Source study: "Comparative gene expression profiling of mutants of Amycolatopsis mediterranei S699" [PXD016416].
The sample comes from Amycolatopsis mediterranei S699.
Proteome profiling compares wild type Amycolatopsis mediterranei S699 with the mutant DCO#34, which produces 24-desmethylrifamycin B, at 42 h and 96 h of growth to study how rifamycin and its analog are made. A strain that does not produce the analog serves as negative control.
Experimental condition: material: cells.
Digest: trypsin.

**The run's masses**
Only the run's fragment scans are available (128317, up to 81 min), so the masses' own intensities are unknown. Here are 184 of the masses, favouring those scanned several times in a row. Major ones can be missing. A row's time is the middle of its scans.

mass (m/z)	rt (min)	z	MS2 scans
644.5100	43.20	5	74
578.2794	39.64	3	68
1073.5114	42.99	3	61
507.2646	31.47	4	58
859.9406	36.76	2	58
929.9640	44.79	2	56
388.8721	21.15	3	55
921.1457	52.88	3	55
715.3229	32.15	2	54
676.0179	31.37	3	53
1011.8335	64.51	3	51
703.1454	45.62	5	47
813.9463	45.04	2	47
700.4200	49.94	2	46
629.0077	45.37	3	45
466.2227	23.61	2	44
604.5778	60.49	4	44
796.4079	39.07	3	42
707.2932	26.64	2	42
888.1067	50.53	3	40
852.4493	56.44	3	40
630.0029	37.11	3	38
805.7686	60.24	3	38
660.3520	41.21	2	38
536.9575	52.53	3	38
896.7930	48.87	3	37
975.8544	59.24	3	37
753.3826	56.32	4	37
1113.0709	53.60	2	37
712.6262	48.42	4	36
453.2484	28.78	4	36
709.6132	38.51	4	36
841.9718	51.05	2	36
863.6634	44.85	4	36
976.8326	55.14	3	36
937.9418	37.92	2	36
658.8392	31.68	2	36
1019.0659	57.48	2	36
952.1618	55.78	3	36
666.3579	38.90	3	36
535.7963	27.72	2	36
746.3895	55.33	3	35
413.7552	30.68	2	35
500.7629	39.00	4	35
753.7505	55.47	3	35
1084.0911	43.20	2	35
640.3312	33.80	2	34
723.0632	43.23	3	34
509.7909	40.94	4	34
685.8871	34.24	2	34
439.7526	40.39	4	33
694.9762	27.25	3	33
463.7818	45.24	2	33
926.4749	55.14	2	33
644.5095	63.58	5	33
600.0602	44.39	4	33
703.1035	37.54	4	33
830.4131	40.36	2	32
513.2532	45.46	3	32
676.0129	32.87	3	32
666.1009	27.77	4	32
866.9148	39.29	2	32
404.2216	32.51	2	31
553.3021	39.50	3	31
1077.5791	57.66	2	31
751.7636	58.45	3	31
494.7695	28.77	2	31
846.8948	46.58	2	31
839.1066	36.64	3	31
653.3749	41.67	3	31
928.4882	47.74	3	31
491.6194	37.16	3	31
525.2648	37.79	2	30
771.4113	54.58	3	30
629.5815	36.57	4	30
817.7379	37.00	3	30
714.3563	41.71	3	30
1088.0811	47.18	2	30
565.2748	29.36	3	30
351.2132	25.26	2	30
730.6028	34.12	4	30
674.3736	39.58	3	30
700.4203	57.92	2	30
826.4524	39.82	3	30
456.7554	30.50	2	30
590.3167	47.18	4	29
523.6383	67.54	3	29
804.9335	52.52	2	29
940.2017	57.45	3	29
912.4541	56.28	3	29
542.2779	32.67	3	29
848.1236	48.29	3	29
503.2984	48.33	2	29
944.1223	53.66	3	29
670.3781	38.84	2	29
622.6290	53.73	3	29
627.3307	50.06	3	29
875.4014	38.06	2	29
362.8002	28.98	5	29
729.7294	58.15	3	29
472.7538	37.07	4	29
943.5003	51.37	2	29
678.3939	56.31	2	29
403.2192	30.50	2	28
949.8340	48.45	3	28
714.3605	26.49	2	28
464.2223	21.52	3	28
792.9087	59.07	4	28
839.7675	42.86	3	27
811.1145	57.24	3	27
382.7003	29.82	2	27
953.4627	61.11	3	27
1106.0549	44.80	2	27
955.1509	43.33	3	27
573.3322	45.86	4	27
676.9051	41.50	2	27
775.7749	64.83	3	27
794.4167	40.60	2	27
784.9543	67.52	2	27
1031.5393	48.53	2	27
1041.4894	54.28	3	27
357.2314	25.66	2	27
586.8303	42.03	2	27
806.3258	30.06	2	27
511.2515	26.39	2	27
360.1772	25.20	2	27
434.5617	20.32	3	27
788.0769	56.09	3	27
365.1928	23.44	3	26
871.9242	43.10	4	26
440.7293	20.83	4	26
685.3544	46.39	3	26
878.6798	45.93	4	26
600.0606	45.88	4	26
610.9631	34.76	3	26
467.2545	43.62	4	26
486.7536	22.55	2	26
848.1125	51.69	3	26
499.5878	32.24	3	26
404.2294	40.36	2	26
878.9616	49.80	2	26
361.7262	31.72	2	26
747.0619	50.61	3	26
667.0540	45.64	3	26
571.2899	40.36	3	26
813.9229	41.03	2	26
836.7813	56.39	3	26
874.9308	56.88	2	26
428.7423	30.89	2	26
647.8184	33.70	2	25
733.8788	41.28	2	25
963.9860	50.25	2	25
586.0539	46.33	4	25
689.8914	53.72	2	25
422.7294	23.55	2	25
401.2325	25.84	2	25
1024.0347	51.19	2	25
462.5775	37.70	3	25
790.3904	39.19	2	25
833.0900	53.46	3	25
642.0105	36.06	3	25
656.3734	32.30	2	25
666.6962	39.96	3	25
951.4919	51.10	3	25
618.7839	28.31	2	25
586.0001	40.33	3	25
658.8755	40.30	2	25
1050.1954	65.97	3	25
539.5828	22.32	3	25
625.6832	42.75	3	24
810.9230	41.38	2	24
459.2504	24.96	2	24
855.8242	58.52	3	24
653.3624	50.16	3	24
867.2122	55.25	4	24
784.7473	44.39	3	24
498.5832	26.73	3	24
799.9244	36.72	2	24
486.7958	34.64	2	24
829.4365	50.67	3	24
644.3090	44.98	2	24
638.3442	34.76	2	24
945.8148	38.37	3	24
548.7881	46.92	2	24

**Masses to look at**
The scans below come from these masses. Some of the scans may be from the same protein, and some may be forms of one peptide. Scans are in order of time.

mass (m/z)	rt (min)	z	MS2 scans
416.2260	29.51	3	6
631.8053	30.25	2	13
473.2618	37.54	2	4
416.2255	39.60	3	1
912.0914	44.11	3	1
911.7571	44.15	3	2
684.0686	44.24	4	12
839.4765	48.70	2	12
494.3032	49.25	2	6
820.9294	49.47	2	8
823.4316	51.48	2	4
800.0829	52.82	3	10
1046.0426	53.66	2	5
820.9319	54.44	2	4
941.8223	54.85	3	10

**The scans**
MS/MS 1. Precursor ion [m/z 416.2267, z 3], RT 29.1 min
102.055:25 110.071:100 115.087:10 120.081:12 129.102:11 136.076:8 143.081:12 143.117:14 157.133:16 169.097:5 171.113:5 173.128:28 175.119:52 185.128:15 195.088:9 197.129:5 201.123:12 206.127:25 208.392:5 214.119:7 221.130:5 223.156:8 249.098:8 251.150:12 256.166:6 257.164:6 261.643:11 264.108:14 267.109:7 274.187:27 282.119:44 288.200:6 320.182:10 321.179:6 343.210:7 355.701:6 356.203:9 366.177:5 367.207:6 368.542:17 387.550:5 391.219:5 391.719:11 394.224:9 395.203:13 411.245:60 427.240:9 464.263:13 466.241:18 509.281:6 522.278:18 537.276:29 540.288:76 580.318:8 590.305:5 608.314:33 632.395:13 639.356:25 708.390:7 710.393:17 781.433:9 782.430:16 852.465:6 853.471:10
Candidate: SGHLAAAVEHVR
Estimated confidence: 99%
Close rivals: none
From: M20/M25/M40 family peptidase (RAM_47260, A0A9R0P7Z8)
Explained peaks:
102.055 25 immonium E
110.071 100 immonium H
115.087 10 internal AA-CO
120.081 12 unknown
129.102 11 unknown
136.076 8 unknown
143.081 12 internal AA
143.117 14 internal AV-CO
157.133 16 internal LA-CO
169.097 5 unknown
171.113 5 internal AV
173.128 28 unknown
175.119 52 y1
185.128 15 internal LA
195.088 9 internal GH
197.129 5 unknown
201.123 12 unknown
206.127 25 y3 2+
208.392 5 unknown
214.119 7 internal AAA
221.130 5 unknown
223.156 8 internal HL-CO
249.098 8 internal EH-H2O
251.150 12 internal HL
256.166 6 internal LAA
257.164 6 unknown
261.643 11 y4-H2O 2+
264.108 14 b3-H2O
267.109 7 internal EH
274.187 27 y2
282.119 44 b3
288.200 6 unknown
320.182 10 y5 2+
321.179 6 unknown
343.210 7 unknown
355.701 6 y6 2+
356.203 9 unknown
366.177 5 internal VEH
367.207 6 a4
368.542 17 unknown
387.550 5 unknown
391.219 5 y7 2+
391.719 11 unknown
394.224 9 unknown
395.203 13 b4
411.245 60 y3
427.240 9 unknown
464.263 13 unknown
466.241 18 b5
509.281 6 a6
522.278 18 y4-H2O
537.276 29 b6
540.288 76 y4
580.318 8 y11 2+
590.305 5 b7-H2O
608.314 33 b7
632.395 13 unknown
639.356 25 y5
708.390 7 unknown
710.393 17 y6
781.433 9 y7
782.430 16 unknown
852.465 6 y8
853.471 10 unknown

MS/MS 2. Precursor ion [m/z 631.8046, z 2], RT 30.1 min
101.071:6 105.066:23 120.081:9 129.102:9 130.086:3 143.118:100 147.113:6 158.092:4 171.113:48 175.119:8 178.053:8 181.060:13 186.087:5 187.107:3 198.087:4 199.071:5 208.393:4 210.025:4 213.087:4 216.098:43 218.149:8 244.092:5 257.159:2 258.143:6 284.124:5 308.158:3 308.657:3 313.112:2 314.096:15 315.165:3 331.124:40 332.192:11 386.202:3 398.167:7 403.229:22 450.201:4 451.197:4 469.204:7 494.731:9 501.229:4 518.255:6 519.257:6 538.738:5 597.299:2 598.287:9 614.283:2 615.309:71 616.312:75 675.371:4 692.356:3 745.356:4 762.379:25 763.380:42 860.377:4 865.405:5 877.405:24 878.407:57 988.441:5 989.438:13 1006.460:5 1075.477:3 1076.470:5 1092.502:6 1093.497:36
Candidate: AVSQDFPDANAK
Estimated confidence: 99%
Close rivals: none
From: M20/M25/M40 family peptidase (RAM_47260, A0A9R0P7Z8)
Explained peaks:
101.071 6 immonium Q
105.066 23 unknown
120.081 9 immonium F
129.102 9 y1-H2O
130.086 3 y1-NH3
143.118 100 a2
147.113 6 y1
158.092 4 internal AN-CO
171.113 48 b2
175.119 8 unknown
178.053 8 unknown
181.060 13 unknown
186.087 5 internal AN
187.107 3 internal VS
198.087 4 internal SQ-H2O
199.071 5 unknown
208.393 4 unknown
210.025 4 unknown
213.087 4 internal PD
216.098 43 internal SQ
218.149 8 y2
244.092 5 internal QD
257.159 2 unknown
258.143 6 b3
284.124 5 internal PDA
308.158 3 y6 2+
308.657 3 unknown
313.112 2 internal SQD-H2O
314.096 15 unknown
315.165 3 y3-NH3
331.124 40 internal SQD
332.192 11 y3
386.202 3 b4
398.167 7 internal PDAN
403.229 22 y4
450.201 4 unknown
451.197 4 unknown
469.204 7 internal PDANA
494.731 9 unknown
501.229 4 b5
518.255 6 y5
519.257 6 unknown
538.738 5 unknown
597.299 2 y6-H2O
598.287 9 y6-NH3
614.283 2 unknown
615.309 71 y6
616.312 75 unknown
675.371 4 unknown
692.356 3 unknown
745.356 4 b7
762.379 25 y7
763.380 42 unknown
860.377 4 b8
865.405 5 unknown
877.405 24 y8
878.407 57 unknown
988.441 5 y9-NH3
989.438 13 unknown
1006.460 5 unknown
1075.477 3 y10-NH3
1076.470 5 unknown
1092.502 6 y10
1093.497 36 unknown

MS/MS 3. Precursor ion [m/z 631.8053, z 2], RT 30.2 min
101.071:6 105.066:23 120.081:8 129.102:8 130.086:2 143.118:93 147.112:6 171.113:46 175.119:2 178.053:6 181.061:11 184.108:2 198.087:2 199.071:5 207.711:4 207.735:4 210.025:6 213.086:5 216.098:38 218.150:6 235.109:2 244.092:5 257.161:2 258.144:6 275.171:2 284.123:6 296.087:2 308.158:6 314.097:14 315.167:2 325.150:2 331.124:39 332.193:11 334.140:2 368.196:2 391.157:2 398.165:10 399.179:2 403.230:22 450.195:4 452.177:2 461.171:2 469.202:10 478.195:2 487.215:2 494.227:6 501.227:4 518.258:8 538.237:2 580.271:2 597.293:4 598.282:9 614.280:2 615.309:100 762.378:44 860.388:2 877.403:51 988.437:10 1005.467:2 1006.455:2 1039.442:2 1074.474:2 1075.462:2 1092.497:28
Same precursor as scan 2 and at about the same time. Shared peaks include scan 2's y3, y4, y5, y6, y6 2+, y7, y8 and y10.
Candidate: AVSQDFPDANAK
Estimated confidence: 99%
Close rivals: none
From: M20/M25/M40 family peptidase (RAM_47260, A0A9R0P7Z8)
Explained peaks:
101.071 6 immonium Q
105.066 23 unknown
120.081 8 immonium F
129.102 8 y1-H2O
130.086 2 y1-NH3
143.118 93 a2
147.112 6 y1
171.113 46 b2
175.119 2 unknown
178.053 6 unknown
181.061 11 unknown
184.108 2 unknown
198.087 2 internal SQ-H2O
199.071 5 unknown
207.711 4 unknown
207.735 4 unknown
210.025 6 unknown
213.086 5 internal PD
216.098 38 internal SQ
218.150 6 y2
235.109 2 unknown
244.092 5 internal QD
257.161 2 unknown
258.144 6 b3
275.171 2 unknown
284.123 6 internal PDA
296.087 2 unknown
308.158 6 y6 2+
314.097 14 unknown
315.167 2 y3-NH3
325.150 2 unknown
331.124 39 internal SQD
332.193 11 y3
334.140 2 unknown
368.196 2 b4-H2O
391.157 2 unknown
398.165 10 internal PDAN
399.179 2 unknown
403.230 22 y4
450.195 4 unknown
452.177 2 unknown
461.171 2 unknown
469.202 10 internal PDANA
478.195 2 internal SQDF
487.215 2 unknown
494.227 6 y9-H2O 2+
501.227 4 b5
518.258 8 y5
538.237 2 y10-NH3 2+
580.271 2 unknown
597.293 4 y6-H2O
598.282 9 y6-NH3
614.280 2 unknown
615.309 100 y6
762.378 44 y7
860.388 2 unknown
877.403 51 y8
988.437 10 y9-NH3
1005.467 2 y9
1006.455 2 unknown
1039.442 2 unknown
1074.474 2 unknown
1075.462 2 y10-NH3
1092.497 28 y10

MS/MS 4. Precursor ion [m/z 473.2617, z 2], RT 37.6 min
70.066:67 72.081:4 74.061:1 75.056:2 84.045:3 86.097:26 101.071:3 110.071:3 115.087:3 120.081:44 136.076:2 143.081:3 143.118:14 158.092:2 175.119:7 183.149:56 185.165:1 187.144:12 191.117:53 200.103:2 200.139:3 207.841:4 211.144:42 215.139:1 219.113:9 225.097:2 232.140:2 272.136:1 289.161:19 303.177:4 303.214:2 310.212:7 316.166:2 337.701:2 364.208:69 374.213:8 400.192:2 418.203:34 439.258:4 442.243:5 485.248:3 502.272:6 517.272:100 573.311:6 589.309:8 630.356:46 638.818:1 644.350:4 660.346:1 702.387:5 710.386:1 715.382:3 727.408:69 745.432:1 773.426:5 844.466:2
Candidate: AFPLVEGGR
Estimated confidence: 99%
Close rivals: none
From: M20/M25/M40 family peptidase (RAM_47260, A0A9R0P7Z8)
Explained peaks:
70.066 67 immonium P
72.081 4 immonium V
74.061 1 unknown
75.056 2 unknown
84.045 3 immonium E-H2O
86.097 26 immonium L/I
101.071 3 unknown
110.071 3 unknown
115.087 3 unknown
120.081 44 immonium F
136.076 2 unknown
143.081 3 unknown
143.118 14 unknown
158.092 2 y1-NH3
175.119 7 y1
183.149 56 internal PL-CO
185.165 1 unknown
187.144 12 unknown
191.117 53 a2
200.103 2 unknown
200.139 3 unknown
207.841 4 unknown
211.144 42 internal PL
215.139 1 unknown
219.113 9 b2
225.097 2 unknown
232.140 2 y2
272.136 1 y3-NH3
289.161 19 y3
303.177 4 unknown
303.214 2 unknown
310.212 7 internal PLV
316.166 2 b3
337.701 2 unknown
364.208 69 y7 2+
374.213 8 unknown
400.192 2 y4-H2O
418.203 34 y4
439.258 4 internal PLVE
442.243 5 unknown
485.248 3 unknown
502.272 6 unknown
517.272 100 y5
573.311 6 unknown
589.309 8 unknown
630.356 46 y6
638.818 1 unknown
644.350 4 unknown
660.346 1 unknown
702.387 5 unknown
710.386 1 y7-NH3
715.382 3 unknown
727.408 69 y7
745.432 1 unknown
773.426 5 unknown
844.466 2 unknown

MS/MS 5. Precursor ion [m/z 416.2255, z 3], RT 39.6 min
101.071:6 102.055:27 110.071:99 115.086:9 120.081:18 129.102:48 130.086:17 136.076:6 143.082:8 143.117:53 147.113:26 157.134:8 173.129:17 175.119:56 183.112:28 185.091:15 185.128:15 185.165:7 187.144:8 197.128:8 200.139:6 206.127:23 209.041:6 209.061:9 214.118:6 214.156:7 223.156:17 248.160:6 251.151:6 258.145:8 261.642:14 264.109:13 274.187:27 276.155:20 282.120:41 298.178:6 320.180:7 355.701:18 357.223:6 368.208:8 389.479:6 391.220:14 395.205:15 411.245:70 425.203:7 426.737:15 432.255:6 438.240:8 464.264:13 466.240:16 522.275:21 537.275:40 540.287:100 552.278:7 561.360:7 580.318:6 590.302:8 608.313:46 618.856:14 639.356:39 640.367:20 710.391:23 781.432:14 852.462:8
The same precursor as scan 1, but 11 min later. Recurring here: scan 1's y5, y5 2+, y6, y6 2+, y7, y7 2+, y8 and y11 2+.
Candidate: SGHLAAAVEHVR
Estimated confidence: 99%
Close rivals: none
From: M20/M25/M40 family peptidase (RAM_47260, A0A9R0P7Z8)
Explained peaks:
101.071 6 unknown
102.055 27 immonium E
110.071 99 immonium H
115.086 9 internal AA-CO
120.081 18 unknown
129.102 48 unknown
130.086 17 unknown
136.076 6 unknown
143.082 8 internal AA
143.117 53 unknown
147.113 26 unknown
157.134 8 internal LA-CO
173.129 17 unknown
175.119 56 y1
183.112 28 unknown
185.091 15 unknown
185.128 15 internal LA
185.165 7 unknown
187.144 8 unknown
197.128 8 unknown
200.139 6 unknown
206.127 23 y3 2+
209.041 6 unknown
209.061 9 unknown
214.118 6 internal AAA
214.156 7 unknown
223.156 17 internal HL-CO
248.160 6 unknown
251.151 6 internal HL
258.145 8 unknown
261.642 14 y4-H2O 2+
264.109 13 b3-H2O
274.187 27 y2
276.155 20 unknown
282.120 41 b3
298.178 6 unknown
320.180 7 y5 2+
355.701 18 y6 2+
357.223 6 unknown
368.208 8 y10 3+
389.479 6 unknown
391.220 14 y7 2+
395.205 15 b4
411.245 70 y3
425.203 7 unknown
426.737 15 y8 2+
432.255 6 unknown
438.240 8 unknown
464.264 13 unknown
466.240 16 b5
522.275 21 y4-H2O
537.275 40 b6
540.287 100 y4
552.278 7 unknown
561.360 7 unknown
580.318 6 y11 2+
590.302 8 b7-H2O
608.313 46 b7
618.856 14 unknown
639.356 39 y5
640.367 20 unknown
710.391 23 y6
781.432 14 y7
852.462 8 y8

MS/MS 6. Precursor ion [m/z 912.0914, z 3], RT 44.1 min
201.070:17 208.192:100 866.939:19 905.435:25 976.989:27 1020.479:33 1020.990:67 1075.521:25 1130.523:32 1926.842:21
Candidate: GSVDDGYSGYAATTAIEAVHAAGGEHAR selected as M+1
Estimated confidence: 60%
Close rivals: something else, 40%
From: M20/M25/M40 family peptidase (RAM_47260, A0A9R0P7Z8), if the peptide is right
Explained peaks:
201.070 17 unknown
208.192 100 unknown
866.939 19 y18 2+
905.435 25 y9
976.989 27 y20 2+
1020.479 33 y21 2+
1020.990 67 unknown
1075.521 25 y11
1130.523 32 y23 2+
1926.842 21 unknown

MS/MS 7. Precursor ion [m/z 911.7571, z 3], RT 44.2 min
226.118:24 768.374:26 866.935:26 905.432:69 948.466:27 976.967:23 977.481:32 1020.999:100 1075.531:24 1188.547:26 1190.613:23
Candidate: GSVDDGYSGYAATTAIEAVHAAGGEHAR
Estimated confidence: 60%
Close rivals: something else, 40%
From: M20/M25/M40 family peptidase (RAM_47260, A0A9R0P7Z8), if the peptide is right
Explained peaks:
226.118 24 b3-H2O
768.374 26 y8
866.935 26 y18 2+
905.432 69 y9
948.466 27 y19 2+
976.967 23 y20 2+
977.481 32 unknown
1020.999 100 unknown
1075.531 24 y11
1188.547 26 unknown
1190.613 23 unknown

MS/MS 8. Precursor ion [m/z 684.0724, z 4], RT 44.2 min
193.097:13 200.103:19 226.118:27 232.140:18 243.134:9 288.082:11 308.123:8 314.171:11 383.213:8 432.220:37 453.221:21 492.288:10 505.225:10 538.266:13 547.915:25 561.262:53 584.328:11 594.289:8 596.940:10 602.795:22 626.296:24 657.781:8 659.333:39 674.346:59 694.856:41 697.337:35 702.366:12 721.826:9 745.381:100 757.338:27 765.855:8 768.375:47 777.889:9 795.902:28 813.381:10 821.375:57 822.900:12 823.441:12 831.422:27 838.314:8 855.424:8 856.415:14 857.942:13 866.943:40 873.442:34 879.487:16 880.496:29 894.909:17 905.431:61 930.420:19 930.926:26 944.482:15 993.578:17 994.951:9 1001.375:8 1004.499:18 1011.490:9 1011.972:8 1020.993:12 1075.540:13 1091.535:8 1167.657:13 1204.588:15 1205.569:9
Candidate: GSVDDGYSGYAATTAIEAVHAAGGEHAR
Estimated confidence: 90%
Close rivals: none
From: M20/M25/M40 family peptidase (RAM_47260, A0A9R0P7Z8)
Explained peaks:
193.097 13 unknown
200.103 19 internal AAG
226.118 27 b3-H2O
232.140 18 unknown
243.134 9 internal IE
288.082 11 internal DDG
308.123 8 internal GYS
314.171 11 internal AIE
383.213 8 y3
432.220 37 unknown
453.221 21 y9 2+
492.288 10 unknown
505.225 10 unknown
538.266 13 y11 2+
547.915 25 unknown
561.262 53 unknown
584.328 11 unknown
594.289 8 y12-NH3 2+
596.940 10 unknown
602.795 22 y12 2+
626.296 24 y6
657.781 8 unknown
659.333 39 y13 2+
674.346 59 unknown
694.856 41 y14 2+
697.337 35 y7
702.366 12 unknown
721.826 9 unknown
745.381 100 y15 2+
757.338 27 unknown
765.855 8 unknown
768.375 47 y8
777.889 9 unknown
795.902 28 y16 2+
813.381 10 unknown
821.375 57 unknown
822.900 12 y17-NH3 2+
823.441 12 unknown
831.422 27 y17 2+
838.314 8 b9
855.424 8 unknown
856.415 14 unknown
857.942 13 y18-H2O 2+
866.943 40 y18 2+
873.442 34 unknown
879.487 16 unknown
880.496 29 unknown
894.909 17 unknown
905.431 61 y9
930.420 19 unknown
930.926 26 unknown
944.482 15 unknown
993.578 17 unknown
994.951 9 unknown
1001.375 8 b10
1004.499 18 y10
1011.490 9 y21-H2O 2+
1011.972 8 y21-NH3 2+
1020.993 12 unknown
1075.540 13 y11
1091.535 8 unknown
1167.657 13 unknown
1204.588 15 y12
1205.569 9 unknown

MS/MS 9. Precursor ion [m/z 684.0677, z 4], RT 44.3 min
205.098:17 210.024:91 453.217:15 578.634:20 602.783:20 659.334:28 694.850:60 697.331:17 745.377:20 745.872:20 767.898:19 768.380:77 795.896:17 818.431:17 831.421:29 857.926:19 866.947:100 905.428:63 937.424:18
Same precursor as scan 8 and at about the same time. The peaks in common include scan 8's y9 2+, y12 2+, y13 2+, y14 2+, y15 2+, y16 2+, y17 2+ and y18 2+.
Candidate: GSVDDGYSGYAATTAIEAVHAAGGEHAR
Estimated confidence: 90%
Close rivals: none
From: M20/M25/M40 family peptidase (RAM_47260, A0A9R0P7Z8)
Explained peaks:
205.098 17 unknown
210.024 91 unknown
453.217 15 y9 2+
578.634 20 unknown
602.783 20 y12 2+
659.334 28 y13 2+
694.850 60 y14 2+
697.331 17 y7
745.377 20 y15 2+
745.872 20 y15 2+ 13C
767.898 19 unknown
768.380 77 y8
795.896 17 y16 2+
818.431 17 unknown
831.421 29 y17 2+
857.926 19 y18-H2O 2+
866.947 100 y18 2+
905.428 63 y9
937.424 18 unknown

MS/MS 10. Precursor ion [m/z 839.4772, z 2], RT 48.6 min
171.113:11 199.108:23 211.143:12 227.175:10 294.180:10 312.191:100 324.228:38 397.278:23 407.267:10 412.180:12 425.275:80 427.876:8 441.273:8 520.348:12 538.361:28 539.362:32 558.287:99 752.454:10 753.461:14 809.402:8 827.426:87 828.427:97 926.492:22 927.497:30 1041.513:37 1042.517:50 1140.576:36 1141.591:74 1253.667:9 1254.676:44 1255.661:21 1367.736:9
Candidate: TPLLLVDVPATPGAADK
Estimated confidence: 99%
Close rivals: none
From: M20/M25/M40 family peptidase (RAM_47260, A0A9R0P7Z8)
Explained peaks:
171.113 11 a2
199.108 23 b2
211.143 12 internal PL
227.175 10 internal LL
294.180 10 b3-H2O
312.191 100 b3
324.228 38 internal PLL
397.278 23 a4
407.267 10 b4-H2O
412.180 12 internal PGAAD
425.275 80 b4
427.876 8 unknown
441.273 8 internal LLVD
520.348 12 b5-H2O
538.361 28 b5
539.362 32 unknown
558.287 99 y6
752.454 10 b7
753.461 14 unknown
809.402 8 y9-H2O
827.426 87 y9
828.427 97 unknown
926.492 22 y10
927.497 30 unknown
1041.513 37 y11
1042.517 50 unknown
1140.576 36 y12
1141.591 74 unknown
1253.667 9 y13
1254.676 44 unknown
1255.661 21 unknown
1367.736 9 unknown

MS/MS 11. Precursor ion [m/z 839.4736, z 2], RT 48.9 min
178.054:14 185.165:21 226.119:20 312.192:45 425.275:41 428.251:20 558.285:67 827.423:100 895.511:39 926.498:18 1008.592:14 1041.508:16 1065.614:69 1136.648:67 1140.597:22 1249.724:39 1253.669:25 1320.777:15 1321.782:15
The same precursor as scan 10 and at about the same time. Recurring here: scan 10's b3, b4, y6, y9, y10, y11, y12 and y13.
Candidate: TPLLLVDVPATPGAADK
Estimated confidence: 90%
Close rivals: none
From: M20/M25/M40 family peptidase (RAM_47260, A0A9R0P7Z8)
Explained peaks:
178.054 14 unknown
185.165 21 unknown
226.119 20 internal PGA
312.192 45 b3
425.275 41 b4
428.251 20 unknown
558.285 67 y6
827.423 100 y9
895.511 39 unknown
926.498 18 y10
1008.592 14 unknown
1041.508 16 y11
1065.614 69 unknown
1136.648 67 unknown
1140.597 22 y12
1249.724 39 unknown
1253.669 25 y13
1320.777 15 unknown
1321.782 15 unknown
Probable second peptide in the scan: ATAIALAGLGAHVVLSGR/2 at m/z 838.99, with b5 428.251, y9 895.511, y10 1008.592, y11 1065.614, y12 1136.648, y14 1320.777

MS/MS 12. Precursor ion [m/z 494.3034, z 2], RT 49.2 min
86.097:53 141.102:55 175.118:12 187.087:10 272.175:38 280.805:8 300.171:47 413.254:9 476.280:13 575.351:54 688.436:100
Candidate: LWLVTSLR
Estimated confidence: 99%
Close rivals: none
From: M20/M25/M40 family peptidase (RAM_47260, A0A9R0P7Z8)
Explained peaks:
86.097 53 immonium L/I
141.102 55 unknown
175.118 12 y1
187.087 10 unknown
272.175 38 a2
280.805 8 unknown
300.171 47 b2
413.254 9 b3
476.280 13 y4
575.351 54 y5
688.436 100 y6

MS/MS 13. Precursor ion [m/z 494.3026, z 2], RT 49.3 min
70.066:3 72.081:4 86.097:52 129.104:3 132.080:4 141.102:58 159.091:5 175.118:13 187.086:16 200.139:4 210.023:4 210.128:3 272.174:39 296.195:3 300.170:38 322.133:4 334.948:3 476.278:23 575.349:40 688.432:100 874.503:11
The same precursor as scan 12 and at about the same time. Shared peaks include that scan's b2, y1, y4, y5 and y6.
Candidate: LWLVTSLR
Estimated confidence: 99%
Close rivals: none
From: M20/M25/M40 family peptidase (RAM_47260, A0A9R0P7Z8)
Explained peaks:
70.066 3 unknown
72.081 4 immonium V
86.097 52 immonium L/I
129.104 3 unknown
132.080 4 unknown
141.102 58 unknown
159.091 5 immonium W
175.118 13 y1
187.086 16 unknown
200.139 4 unknown
210.023 4 unknown
210.128 3 unknown
272.174 39 a2
296.195 3 unknown
300.170 38 b2
322.133 4 unknown
334.948 3 unknown
476.278 23 y4
575.349 40 y5
688.432 100 y6
874.503 11 y7

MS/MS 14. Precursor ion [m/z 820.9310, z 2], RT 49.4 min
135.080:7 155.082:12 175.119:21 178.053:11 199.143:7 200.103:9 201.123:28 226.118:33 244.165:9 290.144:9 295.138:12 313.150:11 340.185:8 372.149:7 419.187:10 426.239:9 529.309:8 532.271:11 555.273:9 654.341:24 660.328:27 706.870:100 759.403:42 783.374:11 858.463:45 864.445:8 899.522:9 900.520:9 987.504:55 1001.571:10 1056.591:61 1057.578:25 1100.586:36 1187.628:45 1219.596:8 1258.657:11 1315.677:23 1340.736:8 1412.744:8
Candidate: DLPGASLEVVQLEDR
Estimated confidence: 99%
Close rivals: none
From: M20/M25/M40 family peptidase (RAM_47260, A0A9R0P7Z8)
Explained peaks:
135.080 7 unknown
155.082 12 internal PG
175.119 21 y1
178.053 11 unknown
199.143 7 internal VV
200.103 9 unknown
201.123 28 a2
226.118 33 internal PGA
244.165 9 unknown
290.144 9 y2
295.138 12 unknown
313.150 11 internal PGAS
340.185 8 unknown
372.149 7 unknown
419.187 10 y3
426.239 9 unknown
529.309 8 unknown
532.271 11 y4
555.273 9 internal PGASLE
654.341 24 b7
660.328 27 y5
706.870 100 y13 2+
759.403 42 y6
783.374 11 unknown
858.463 45 y7
864.445 8 b9-H2O
899.522 9 unknown
900.520 9 unknown
987.504 55 y8
1001.571 10 unknown
1056.591 61 unknown
1057.578 25 unknown
1100.586 36 y9
1187.628 45 y10
1219.596 8 unknown
1258.657 11 y11
1315.677 23 y12
1340.736 8 unknown
1412.744 8 y13

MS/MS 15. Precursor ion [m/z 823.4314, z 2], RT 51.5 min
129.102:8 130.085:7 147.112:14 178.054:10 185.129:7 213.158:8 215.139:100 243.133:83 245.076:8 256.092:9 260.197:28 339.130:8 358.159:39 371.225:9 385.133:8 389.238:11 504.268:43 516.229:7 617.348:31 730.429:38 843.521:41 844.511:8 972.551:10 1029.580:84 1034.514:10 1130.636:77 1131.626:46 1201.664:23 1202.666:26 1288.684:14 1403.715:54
Candidate: LEDSATGELLLDELK
Estimated confidence: 99%
Close rivals: none
From: M20/M25/M40 family peptidase (RAM_47260, A0A9R0P7Z8)
Explained peaks:
129.102 8 y1-H2O
130.085 7 y1-NH3
147.112 14 y1
178.054 10 unknown
185.129 7 unknown
213.158 8 unknown
215.139 100 a2
243.133 83 b2
245.076 8 internal ED
256.092 9 unknown
260.197 28 y2
339.130 8 unknown
358.159 39 b3
371.225 9 y3-H2O
385.133 8 unknown
389.238 11 y3
504.268 43 y4
516.229 7 b5
617.348 31 y5
730.429 38 y6
843.521 41 y7
844.511 8 unknown
972.551 10 y8
1029.580 84 y9
1034.514 10 unknown
1130.636 77 y10
1131.626 46 unknown
1201.664 23 y11
1202.666 26 y11 13C
1288.684 14 y12
1403.715 54 y13

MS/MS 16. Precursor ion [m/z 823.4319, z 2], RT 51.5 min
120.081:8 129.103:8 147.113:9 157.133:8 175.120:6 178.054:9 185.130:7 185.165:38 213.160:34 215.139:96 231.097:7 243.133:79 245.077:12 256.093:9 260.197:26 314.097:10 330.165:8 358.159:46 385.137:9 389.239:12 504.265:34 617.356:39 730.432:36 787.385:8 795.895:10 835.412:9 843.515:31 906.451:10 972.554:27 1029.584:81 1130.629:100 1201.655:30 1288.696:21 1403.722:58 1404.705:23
Same precursor as scan 15 and at about the same time. Recurring here: that scan's y6, y7, y8, y9, y10, y11, y12 and y13.
Candidate: LEDSATGELLLDELK
Estimated confidence: 99%
Close rivals: none
From: M20/M25/M40 family peptidase (RAM_47260, A0A9R0P7Z8)
Explained peaks:
120.081 8 unknown
129.103 8 y1-H2O
147.113 9 y1
157.133 8 unknown
175.120 6 unknown
178.054 9 unknown
185.130 7 unknown
185.165 38 unknown
213.160 34 unknown
215.139 96 a2
231.097 7 unknown
243.133 79 b2
245.077 12 internal ED
256.093 9 unknown
260.197 26 y2
314.097 10 unknown
330.165 8 a3
358.159 46 b3
385.137 9 unknown
389.239 12 y3
504.265 34 y4
617.356 39 y5
730.432 36 y6
787.385 8 unknown
795.895 10 unknown
835.412 9 unknown
843.515 31 y7
906.451 10 unknown
972.554 27 y8
1029.584 81 y9
1130.629 100 y10
1201.655 30 y11
1288.696 21 y12
1403.722 58 y13
1404.705 23 unknown

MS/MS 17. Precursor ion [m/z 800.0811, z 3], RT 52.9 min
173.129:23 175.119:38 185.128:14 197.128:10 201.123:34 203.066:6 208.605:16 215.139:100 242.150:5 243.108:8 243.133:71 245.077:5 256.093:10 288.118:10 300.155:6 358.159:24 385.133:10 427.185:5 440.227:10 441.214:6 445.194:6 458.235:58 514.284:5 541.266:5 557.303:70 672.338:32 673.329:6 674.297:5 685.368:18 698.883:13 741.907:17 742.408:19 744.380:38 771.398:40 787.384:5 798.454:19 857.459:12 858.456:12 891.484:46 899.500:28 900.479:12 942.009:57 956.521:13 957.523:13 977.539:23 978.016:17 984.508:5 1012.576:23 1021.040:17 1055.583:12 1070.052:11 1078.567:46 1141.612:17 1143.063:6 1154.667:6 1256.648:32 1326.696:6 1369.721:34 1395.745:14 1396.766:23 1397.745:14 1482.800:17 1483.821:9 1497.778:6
Compared with scan 16, the neutral mass is about 752.37 Da heavier. The peaks in common include that scan's b2 and b3. Moved by the same mass: scan 16's y1 to 899.500 (y8 here), y2 to 1012.576 (y9 here), y3 to 1141.612 (y10 here), y4 to 1256.648 (y11 here), y5 to 1369.721 (y12 here).
Candidate: LEDSATGELLLDELKVDVPADR
Estimated confidence: 99%
Close rivals: none
From: M20/M25/M40 family peptidase (RAM_47260, A0A9R0P7Z8)
Explained peaks:
173.129 23 unknown
175.119 38 y1
185.128 14 unknown
197.128 10 internal VP
201.123 34 unknown
203.066 6 internal DS
208.605 16 unknown
215.139 100 a2
242.150 5 unknown
243.108 8 unknown
243.133 71 b2
245.077 5 internal ED
256.093 10 unknown
288.118 10 internal TGE
300.155 6 internal GEL
358.159 24 b3
385.133 10 unknown
427.185 5 b4-H2O
440.227 10 y4-H2O
441.214 6 y4-NH3
445.194 6 b4
458.235 58 y4
514.284 5 unknown
541.266 5 unknown
557.303 70 y5
672.338 32 y6
673.329 6 unknown
674.297 5 b7
685.368 18 y12 2+
698.883 13 unknown
741.907 17 y13 2+
742.408 19 y13 2+ 13C
744.380 38 unknown
771.398 40 y7
787.384 5 unknown
798.454 19 y14 2+
857.459 12 unknown
858.456 12 unknown
891.484 46 y16 2+
899.500 28 y8
900.479 12 unknown
942.009 57 y17 2+
956.521 13 unknown
957.523 13 unknown
977.539 23 y18 2+
978.016 17 unknown
984.508 5 unknown
1012.576 23 y9
1021.040 17 y19 2+
1055.583 12 unknown
1070.052 11 y20-NH3 2+
1078.567 46 y20 2+
1141.612 17 y10
1143.063 6 y21 2+
1154.667 6 unknown
1256.648 32 y11
1326.696 6 unknown
1369.721 34 y12
1395.745 14 unknown
1396.766 23 unknown
1397.745 14 unknown
1482.800 17 y13
1483.821 9 unknown
1497.778 6 unknown

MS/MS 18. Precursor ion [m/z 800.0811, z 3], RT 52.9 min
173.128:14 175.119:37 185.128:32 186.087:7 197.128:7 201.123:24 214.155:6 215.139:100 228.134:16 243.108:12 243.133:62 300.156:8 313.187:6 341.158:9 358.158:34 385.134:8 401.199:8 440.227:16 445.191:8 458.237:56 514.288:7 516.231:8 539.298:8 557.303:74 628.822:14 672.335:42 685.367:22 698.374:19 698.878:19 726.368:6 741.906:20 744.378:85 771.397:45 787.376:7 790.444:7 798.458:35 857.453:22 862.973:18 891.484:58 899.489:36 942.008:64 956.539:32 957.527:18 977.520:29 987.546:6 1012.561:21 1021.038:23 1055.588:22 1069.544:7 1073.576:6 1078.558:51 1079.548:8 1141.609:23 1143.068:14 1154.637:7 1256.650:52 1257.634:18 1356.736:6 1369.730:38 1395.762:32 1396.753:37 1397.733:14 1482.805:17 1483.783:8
Same precursor as scan 17 and at about the same time. Recurring here: that scan's y13 2+, y14 2+, y16 2+, y17 2+, y18 2+, y19 2+, y20 2+ and y21 2+.
Candidate: LEDSATGELLLDELKVDVPADR
Estimated confidence: 99%
Close rivals: none
From: M20/M25/M40 family peptidase (RAM_47260, A0A9R0P7Z8)
Explained peaks:
173.128 14 unknown
175.119 37 y1
185.128 32 unknown
186.087 7 unknown
197.128 7 internal VP
201.123 24 unknown
214.155 6 unknown
215.139 100 a2
228.134 16 unknown
243.108 12 unknown
243.133 62 b2
300.156 8 internal GEL
313.187 6 unknown
341.158 9 unknown
358.158 34 b3
385.134 8 unknown
401.199 8 internal TGEL
440.227 16 y4-H2O
445.191 8 b4
458.237 56 y4
514.288 7 unknown
516.231 8 b5
539.298 8 y5-H2O
557.303 74 y5
628.822 14 y11 2+
672.335 42 y6
685.367 22 y12 2+
698.374 19 unknown
698.878 19 unknown
726.368 6 unknown
741.906 20 y13 2+
744.378 85 unknown
771.397 45 y7
787.376 7 unknown
790.444 7 unknown
798.458 35 y14 2+
857.453 22 unknown
862.973 18 y15 2+
891.484 58 y16 2+
899.489 36 y8
942.008 64 y17 2+
956.539 32 unknown
957.527 18 unknown
977.520 29 y18 2+
987.546 6 unknown
1012.561 21 y9
1021.038 23 y19 2+
1055.588 22 unknown
1069.544 7 y20-H2O 2+
1073.576 6 unknown
1078.558 51 y20 2+
1079.548 8 unknown
1141.609 23 y10
1143.068 14 y21 2+
1154.637 7 unknown
1256.650 52 y11
1257.634 18 b12
1356.736 6 unknown
1369.730 38 y12
1395.762 32 unknown
1396.753 37 unknown
1397.733 14 unknown
1482.805 17 y13
1483.783 8 unknown

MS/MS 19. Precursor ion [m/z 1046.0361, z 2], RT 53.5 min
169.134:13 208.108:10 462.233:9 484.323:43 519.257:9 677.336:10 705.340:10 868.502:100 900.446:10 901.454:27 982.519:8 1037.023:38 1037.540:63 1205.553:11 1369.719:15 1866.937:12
Candidate: QPPVGGWSEGLDPWTPVIR
Estimated confidence: 60%
Close rivals: something else, 40%
From: M20/M25/M40 family peptidase (RAM_47260, A0A9R0P7Z8), if the peptide is right
Explained peaks:
169.134 13 unknown
208.108 10 b2-H2O
462.233 9 b5-NH3
484.323 43 y4
519.257 9 b6-NH3
677.336 10 unknown
705.340 10 b7-NH3
868.502 100 y7
900.446 10 unknown
901.454 27 unknown
982.519 8 unknown
1037.023 38 parent-H2O 2+
1037.540 63 parent-NH3 2+
1205.553 11 b12-H2O
1369.719 15 y12
1866.937 12 unknown

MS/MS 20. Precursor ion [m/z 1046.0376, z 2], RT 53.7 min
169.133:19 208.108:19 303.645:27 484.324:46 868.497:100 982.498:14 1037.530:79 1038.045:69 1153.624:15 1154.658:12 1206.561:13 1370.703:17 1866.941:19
Candidate: QPPVGGWSEGLDPWTPVIR
Estimated confidence: 60%
Close rivals: something else, 40%
From: M20/M25/M40 family peptidase (RAM_47260, A0A9R0P7Z8), if the peptide is right
Explained peaks:
169.133 19 unknown
208.108 19 b2-H2O
303.645 27 unknown
484.324 46 y4
868.497 100 y7
982.498 14 unknown
1037.530 79 parent-NH3 2+
1038.045 69 unknown
1153.624 15 y10
1154.658 12 unknown
1206.561 13 b12-NH3
1370.703 17 unknown
1866.941 19 unknown

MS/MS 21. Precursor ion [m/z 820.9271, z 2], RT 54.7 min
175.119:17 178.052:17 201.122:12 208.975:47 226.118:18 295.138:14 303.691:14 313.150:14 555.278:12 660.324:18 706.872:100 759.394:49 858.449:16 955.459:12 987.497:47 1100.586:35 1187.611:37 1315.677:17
Same precursor as scan 14, but 5 min later. Shared peaks include that scan's y5, y6, y7, y8, y9, y10, y12 and y13 2+.
Candidate: DLPGASLEVVQLEDR
Estimated confidence: 99%
Close rivals: none
From: M20/M25/M40 family peptidase (RAM_47260, A0A9R0P7Z8)
Explained peaks:
175.119 17 y1
178.052 17 unknown
201.122 12 a2
208.975 47 unknown
226.118 18 internal PGA
295.138 14 unknown
303.691 14 unknown
313.150 14 internal PGAS
555.278 12 unknown
660.324 18 y5
706.872 100 y13 2+
759.394 49 y6
858.449 16 y7
955.459 12 unknown
987.497 47 y8
1100.586 35 y9
1187.611 37 y10
1315.677 17 y12

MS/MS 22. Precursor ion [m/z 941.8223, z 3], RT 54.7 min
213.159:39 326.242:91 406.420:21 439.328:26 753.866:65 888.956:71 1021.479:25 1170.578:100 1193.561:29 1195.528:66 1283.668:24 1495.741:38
Candidate: IVLLLETGEESGSPDLPAYVEHLADR
Estimated confidence: 90%
Close rivals: none
From: M20/M25/M40 family peptidase (RAM_47260, A0A9R0P7Z8)
Explained peaks:
213.159 39 b2
326.242 91 b3
406.420 21 unknown
439.328 26 b4
753.866 65 unknown
888.956 71 unknown
1021.479 25 y19 2+
1170.578 100 y10
1193.561 29 unknown
1195.528 66 unknown
1283.668 24 y11
1495.741 38 y13

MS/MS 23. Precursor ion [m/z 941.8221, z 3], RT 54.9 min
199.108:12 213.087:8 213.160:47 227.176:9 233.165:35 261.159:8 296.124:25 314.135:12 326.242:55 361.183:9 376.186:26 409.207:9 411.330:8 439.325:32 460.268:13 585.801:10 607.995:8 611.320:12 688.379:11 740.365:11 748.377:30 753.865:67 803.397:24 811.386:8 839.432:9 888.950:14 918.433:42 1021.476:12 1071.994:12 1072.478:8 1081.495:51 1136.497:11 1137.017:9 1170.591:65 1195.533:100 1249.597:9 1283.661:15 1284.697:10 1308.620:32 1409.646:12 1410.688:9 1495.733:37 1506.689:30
The same precursor as scan 22 and at about the same time. Shared peaks include that scan's b2, b3, b4, y10, y11, y13 and y19 2+.
Candidate: IVLLLETGEESGSPDLPAYVEHLADR
Estimated confidence: 90%
Close rivals: none
From: M20/M25/M40 family peptidase (RAM_47260, A0A9R0P7Z8)
Explained peaks:
199.108 12 unknown
213.087 8 unknown
213.160 47 b2
227.176 9 unknown
233.165 35 unknown
261.159 8 unknown
296.124 25 unknown
314.135 12 unknown
326.242 55 b3
361.183 9 y3
376.186 26 unknown
409.207 9 unknown
411.330 8 a4
439.325 32 b4
460.268 13 unknown
585.801 10 y10 2+
607.995 8 unknown
611.320 12 y5
688.379 11 unknown
740.365 11 y6
748.377 30 y13 2+
753.865 67 unknown
803.397 24 unknown
811.386 8 y15-H2O 2+
839.432 9 y7
888.950 14 unknown
918.433 42 unknown
1021.476 12 y19 2+
1071.994 12 y20 2+
1072.478 8 unknown
1081.495 51 unknown
1136.497 11 y21 2+
1137.017 9 unknown
1170.591 65 y10
1195.533 100 unknown
1249.597 9 y23 2+
1283.661 15 y11
1284.697 10 unknown
1308.620 32 unknown
1409.646 12 unknown
1410.688 9 unknown
1495.733 37 y13
1506.689 30 unknown

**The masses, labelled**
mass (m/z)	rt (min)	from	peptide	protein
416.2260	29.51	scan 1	SGHLAAAVEHVR	M20/M25/M40 family peptidase (A0A9R0P7Z8)
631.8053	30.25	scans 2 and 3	AVSQDFPDANAK	M20/M25/M40 family peptidase (A0A9R0P7Z8)
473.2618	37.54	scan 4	AFPLVEGGR	M20/M25/M40 family peptidase (A0A9R0P7Z8)
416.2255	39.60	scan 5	SGHLAAAVEHVR	M20/M25/M40 family peptidase (A0A9R0P7Z8)
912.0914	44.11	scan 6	GSVDDGYSGYAATTAIEAVHAAGGEHAR selected as M+1 (uncertain)	M20/M25/M40 family peptidase (A0A9R0P7Z8), if the peptide is right
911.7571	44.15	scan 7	GSVDDGYSGYAATTAIEAVHAAGGEHAR (uncertain)	M20/M25/M40 family peptidase (A0A9R0P7Z8), if the peptide is right
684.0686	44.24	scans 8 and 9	GSVDDGYSGYAATTAIEAVHAAGGEHAR	M20/M25/M40 family peptidase (A0A9R0P7Z8)
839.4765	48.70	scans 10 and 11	TPLLLVDVPATPGAADK	M20/M25/M40 family peptidase (A0A9R0P7Z8)
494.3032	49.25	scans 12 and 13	LWLVTSLR	M20/M25/M40 family peptidase (A0A9R0P7Z8)
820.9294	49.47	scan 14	DLPGASLEVVQLEDR	M20/M25/M40 family peptidase (A0A9R0P7Z8)
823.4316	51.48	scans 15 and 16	LEDSATGELLLDELK	M20/M25/M40 family peptidase (A0A9R0P7Z8)
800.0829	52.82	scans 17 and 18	LEDSATGELLLDELKVDVPADR	M20/M25/M40 family peptidase (A0A9R0P7Z8)
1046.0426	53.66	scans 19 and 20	QPPVGGWSEGLDPWTPVIR (uncertain)	M20/M25/M40 family peptidase (A0A9R0P7Z8), if the peptide is right
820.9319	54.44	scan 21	DLPGASLEVVQLEDR	M20/M25/M40 family peptidase (A0A9R0P7Z8)
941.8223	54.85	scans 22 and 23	IVLLLETGEESGSPDLPAYVEHLADR	M20/M25/M40 family peptidase (A0A9R0P7Z8)

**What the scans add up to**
- Scans 1, 2, 3, 4, 5, 8, 9, 10, 11, 12, 13, 14, 15, 16, 17, 18, 21, 22 and 23: 10 peptides of M20/M25/M40 family peptidase (RAM_47260, A0A9R0P7Z8). These scans cover residues 42-53, 60-91, 129-182, 202-209, 248-269 and 275-295 of its 472 residues. Scans 6, 7, 19 and 20 may belong here too.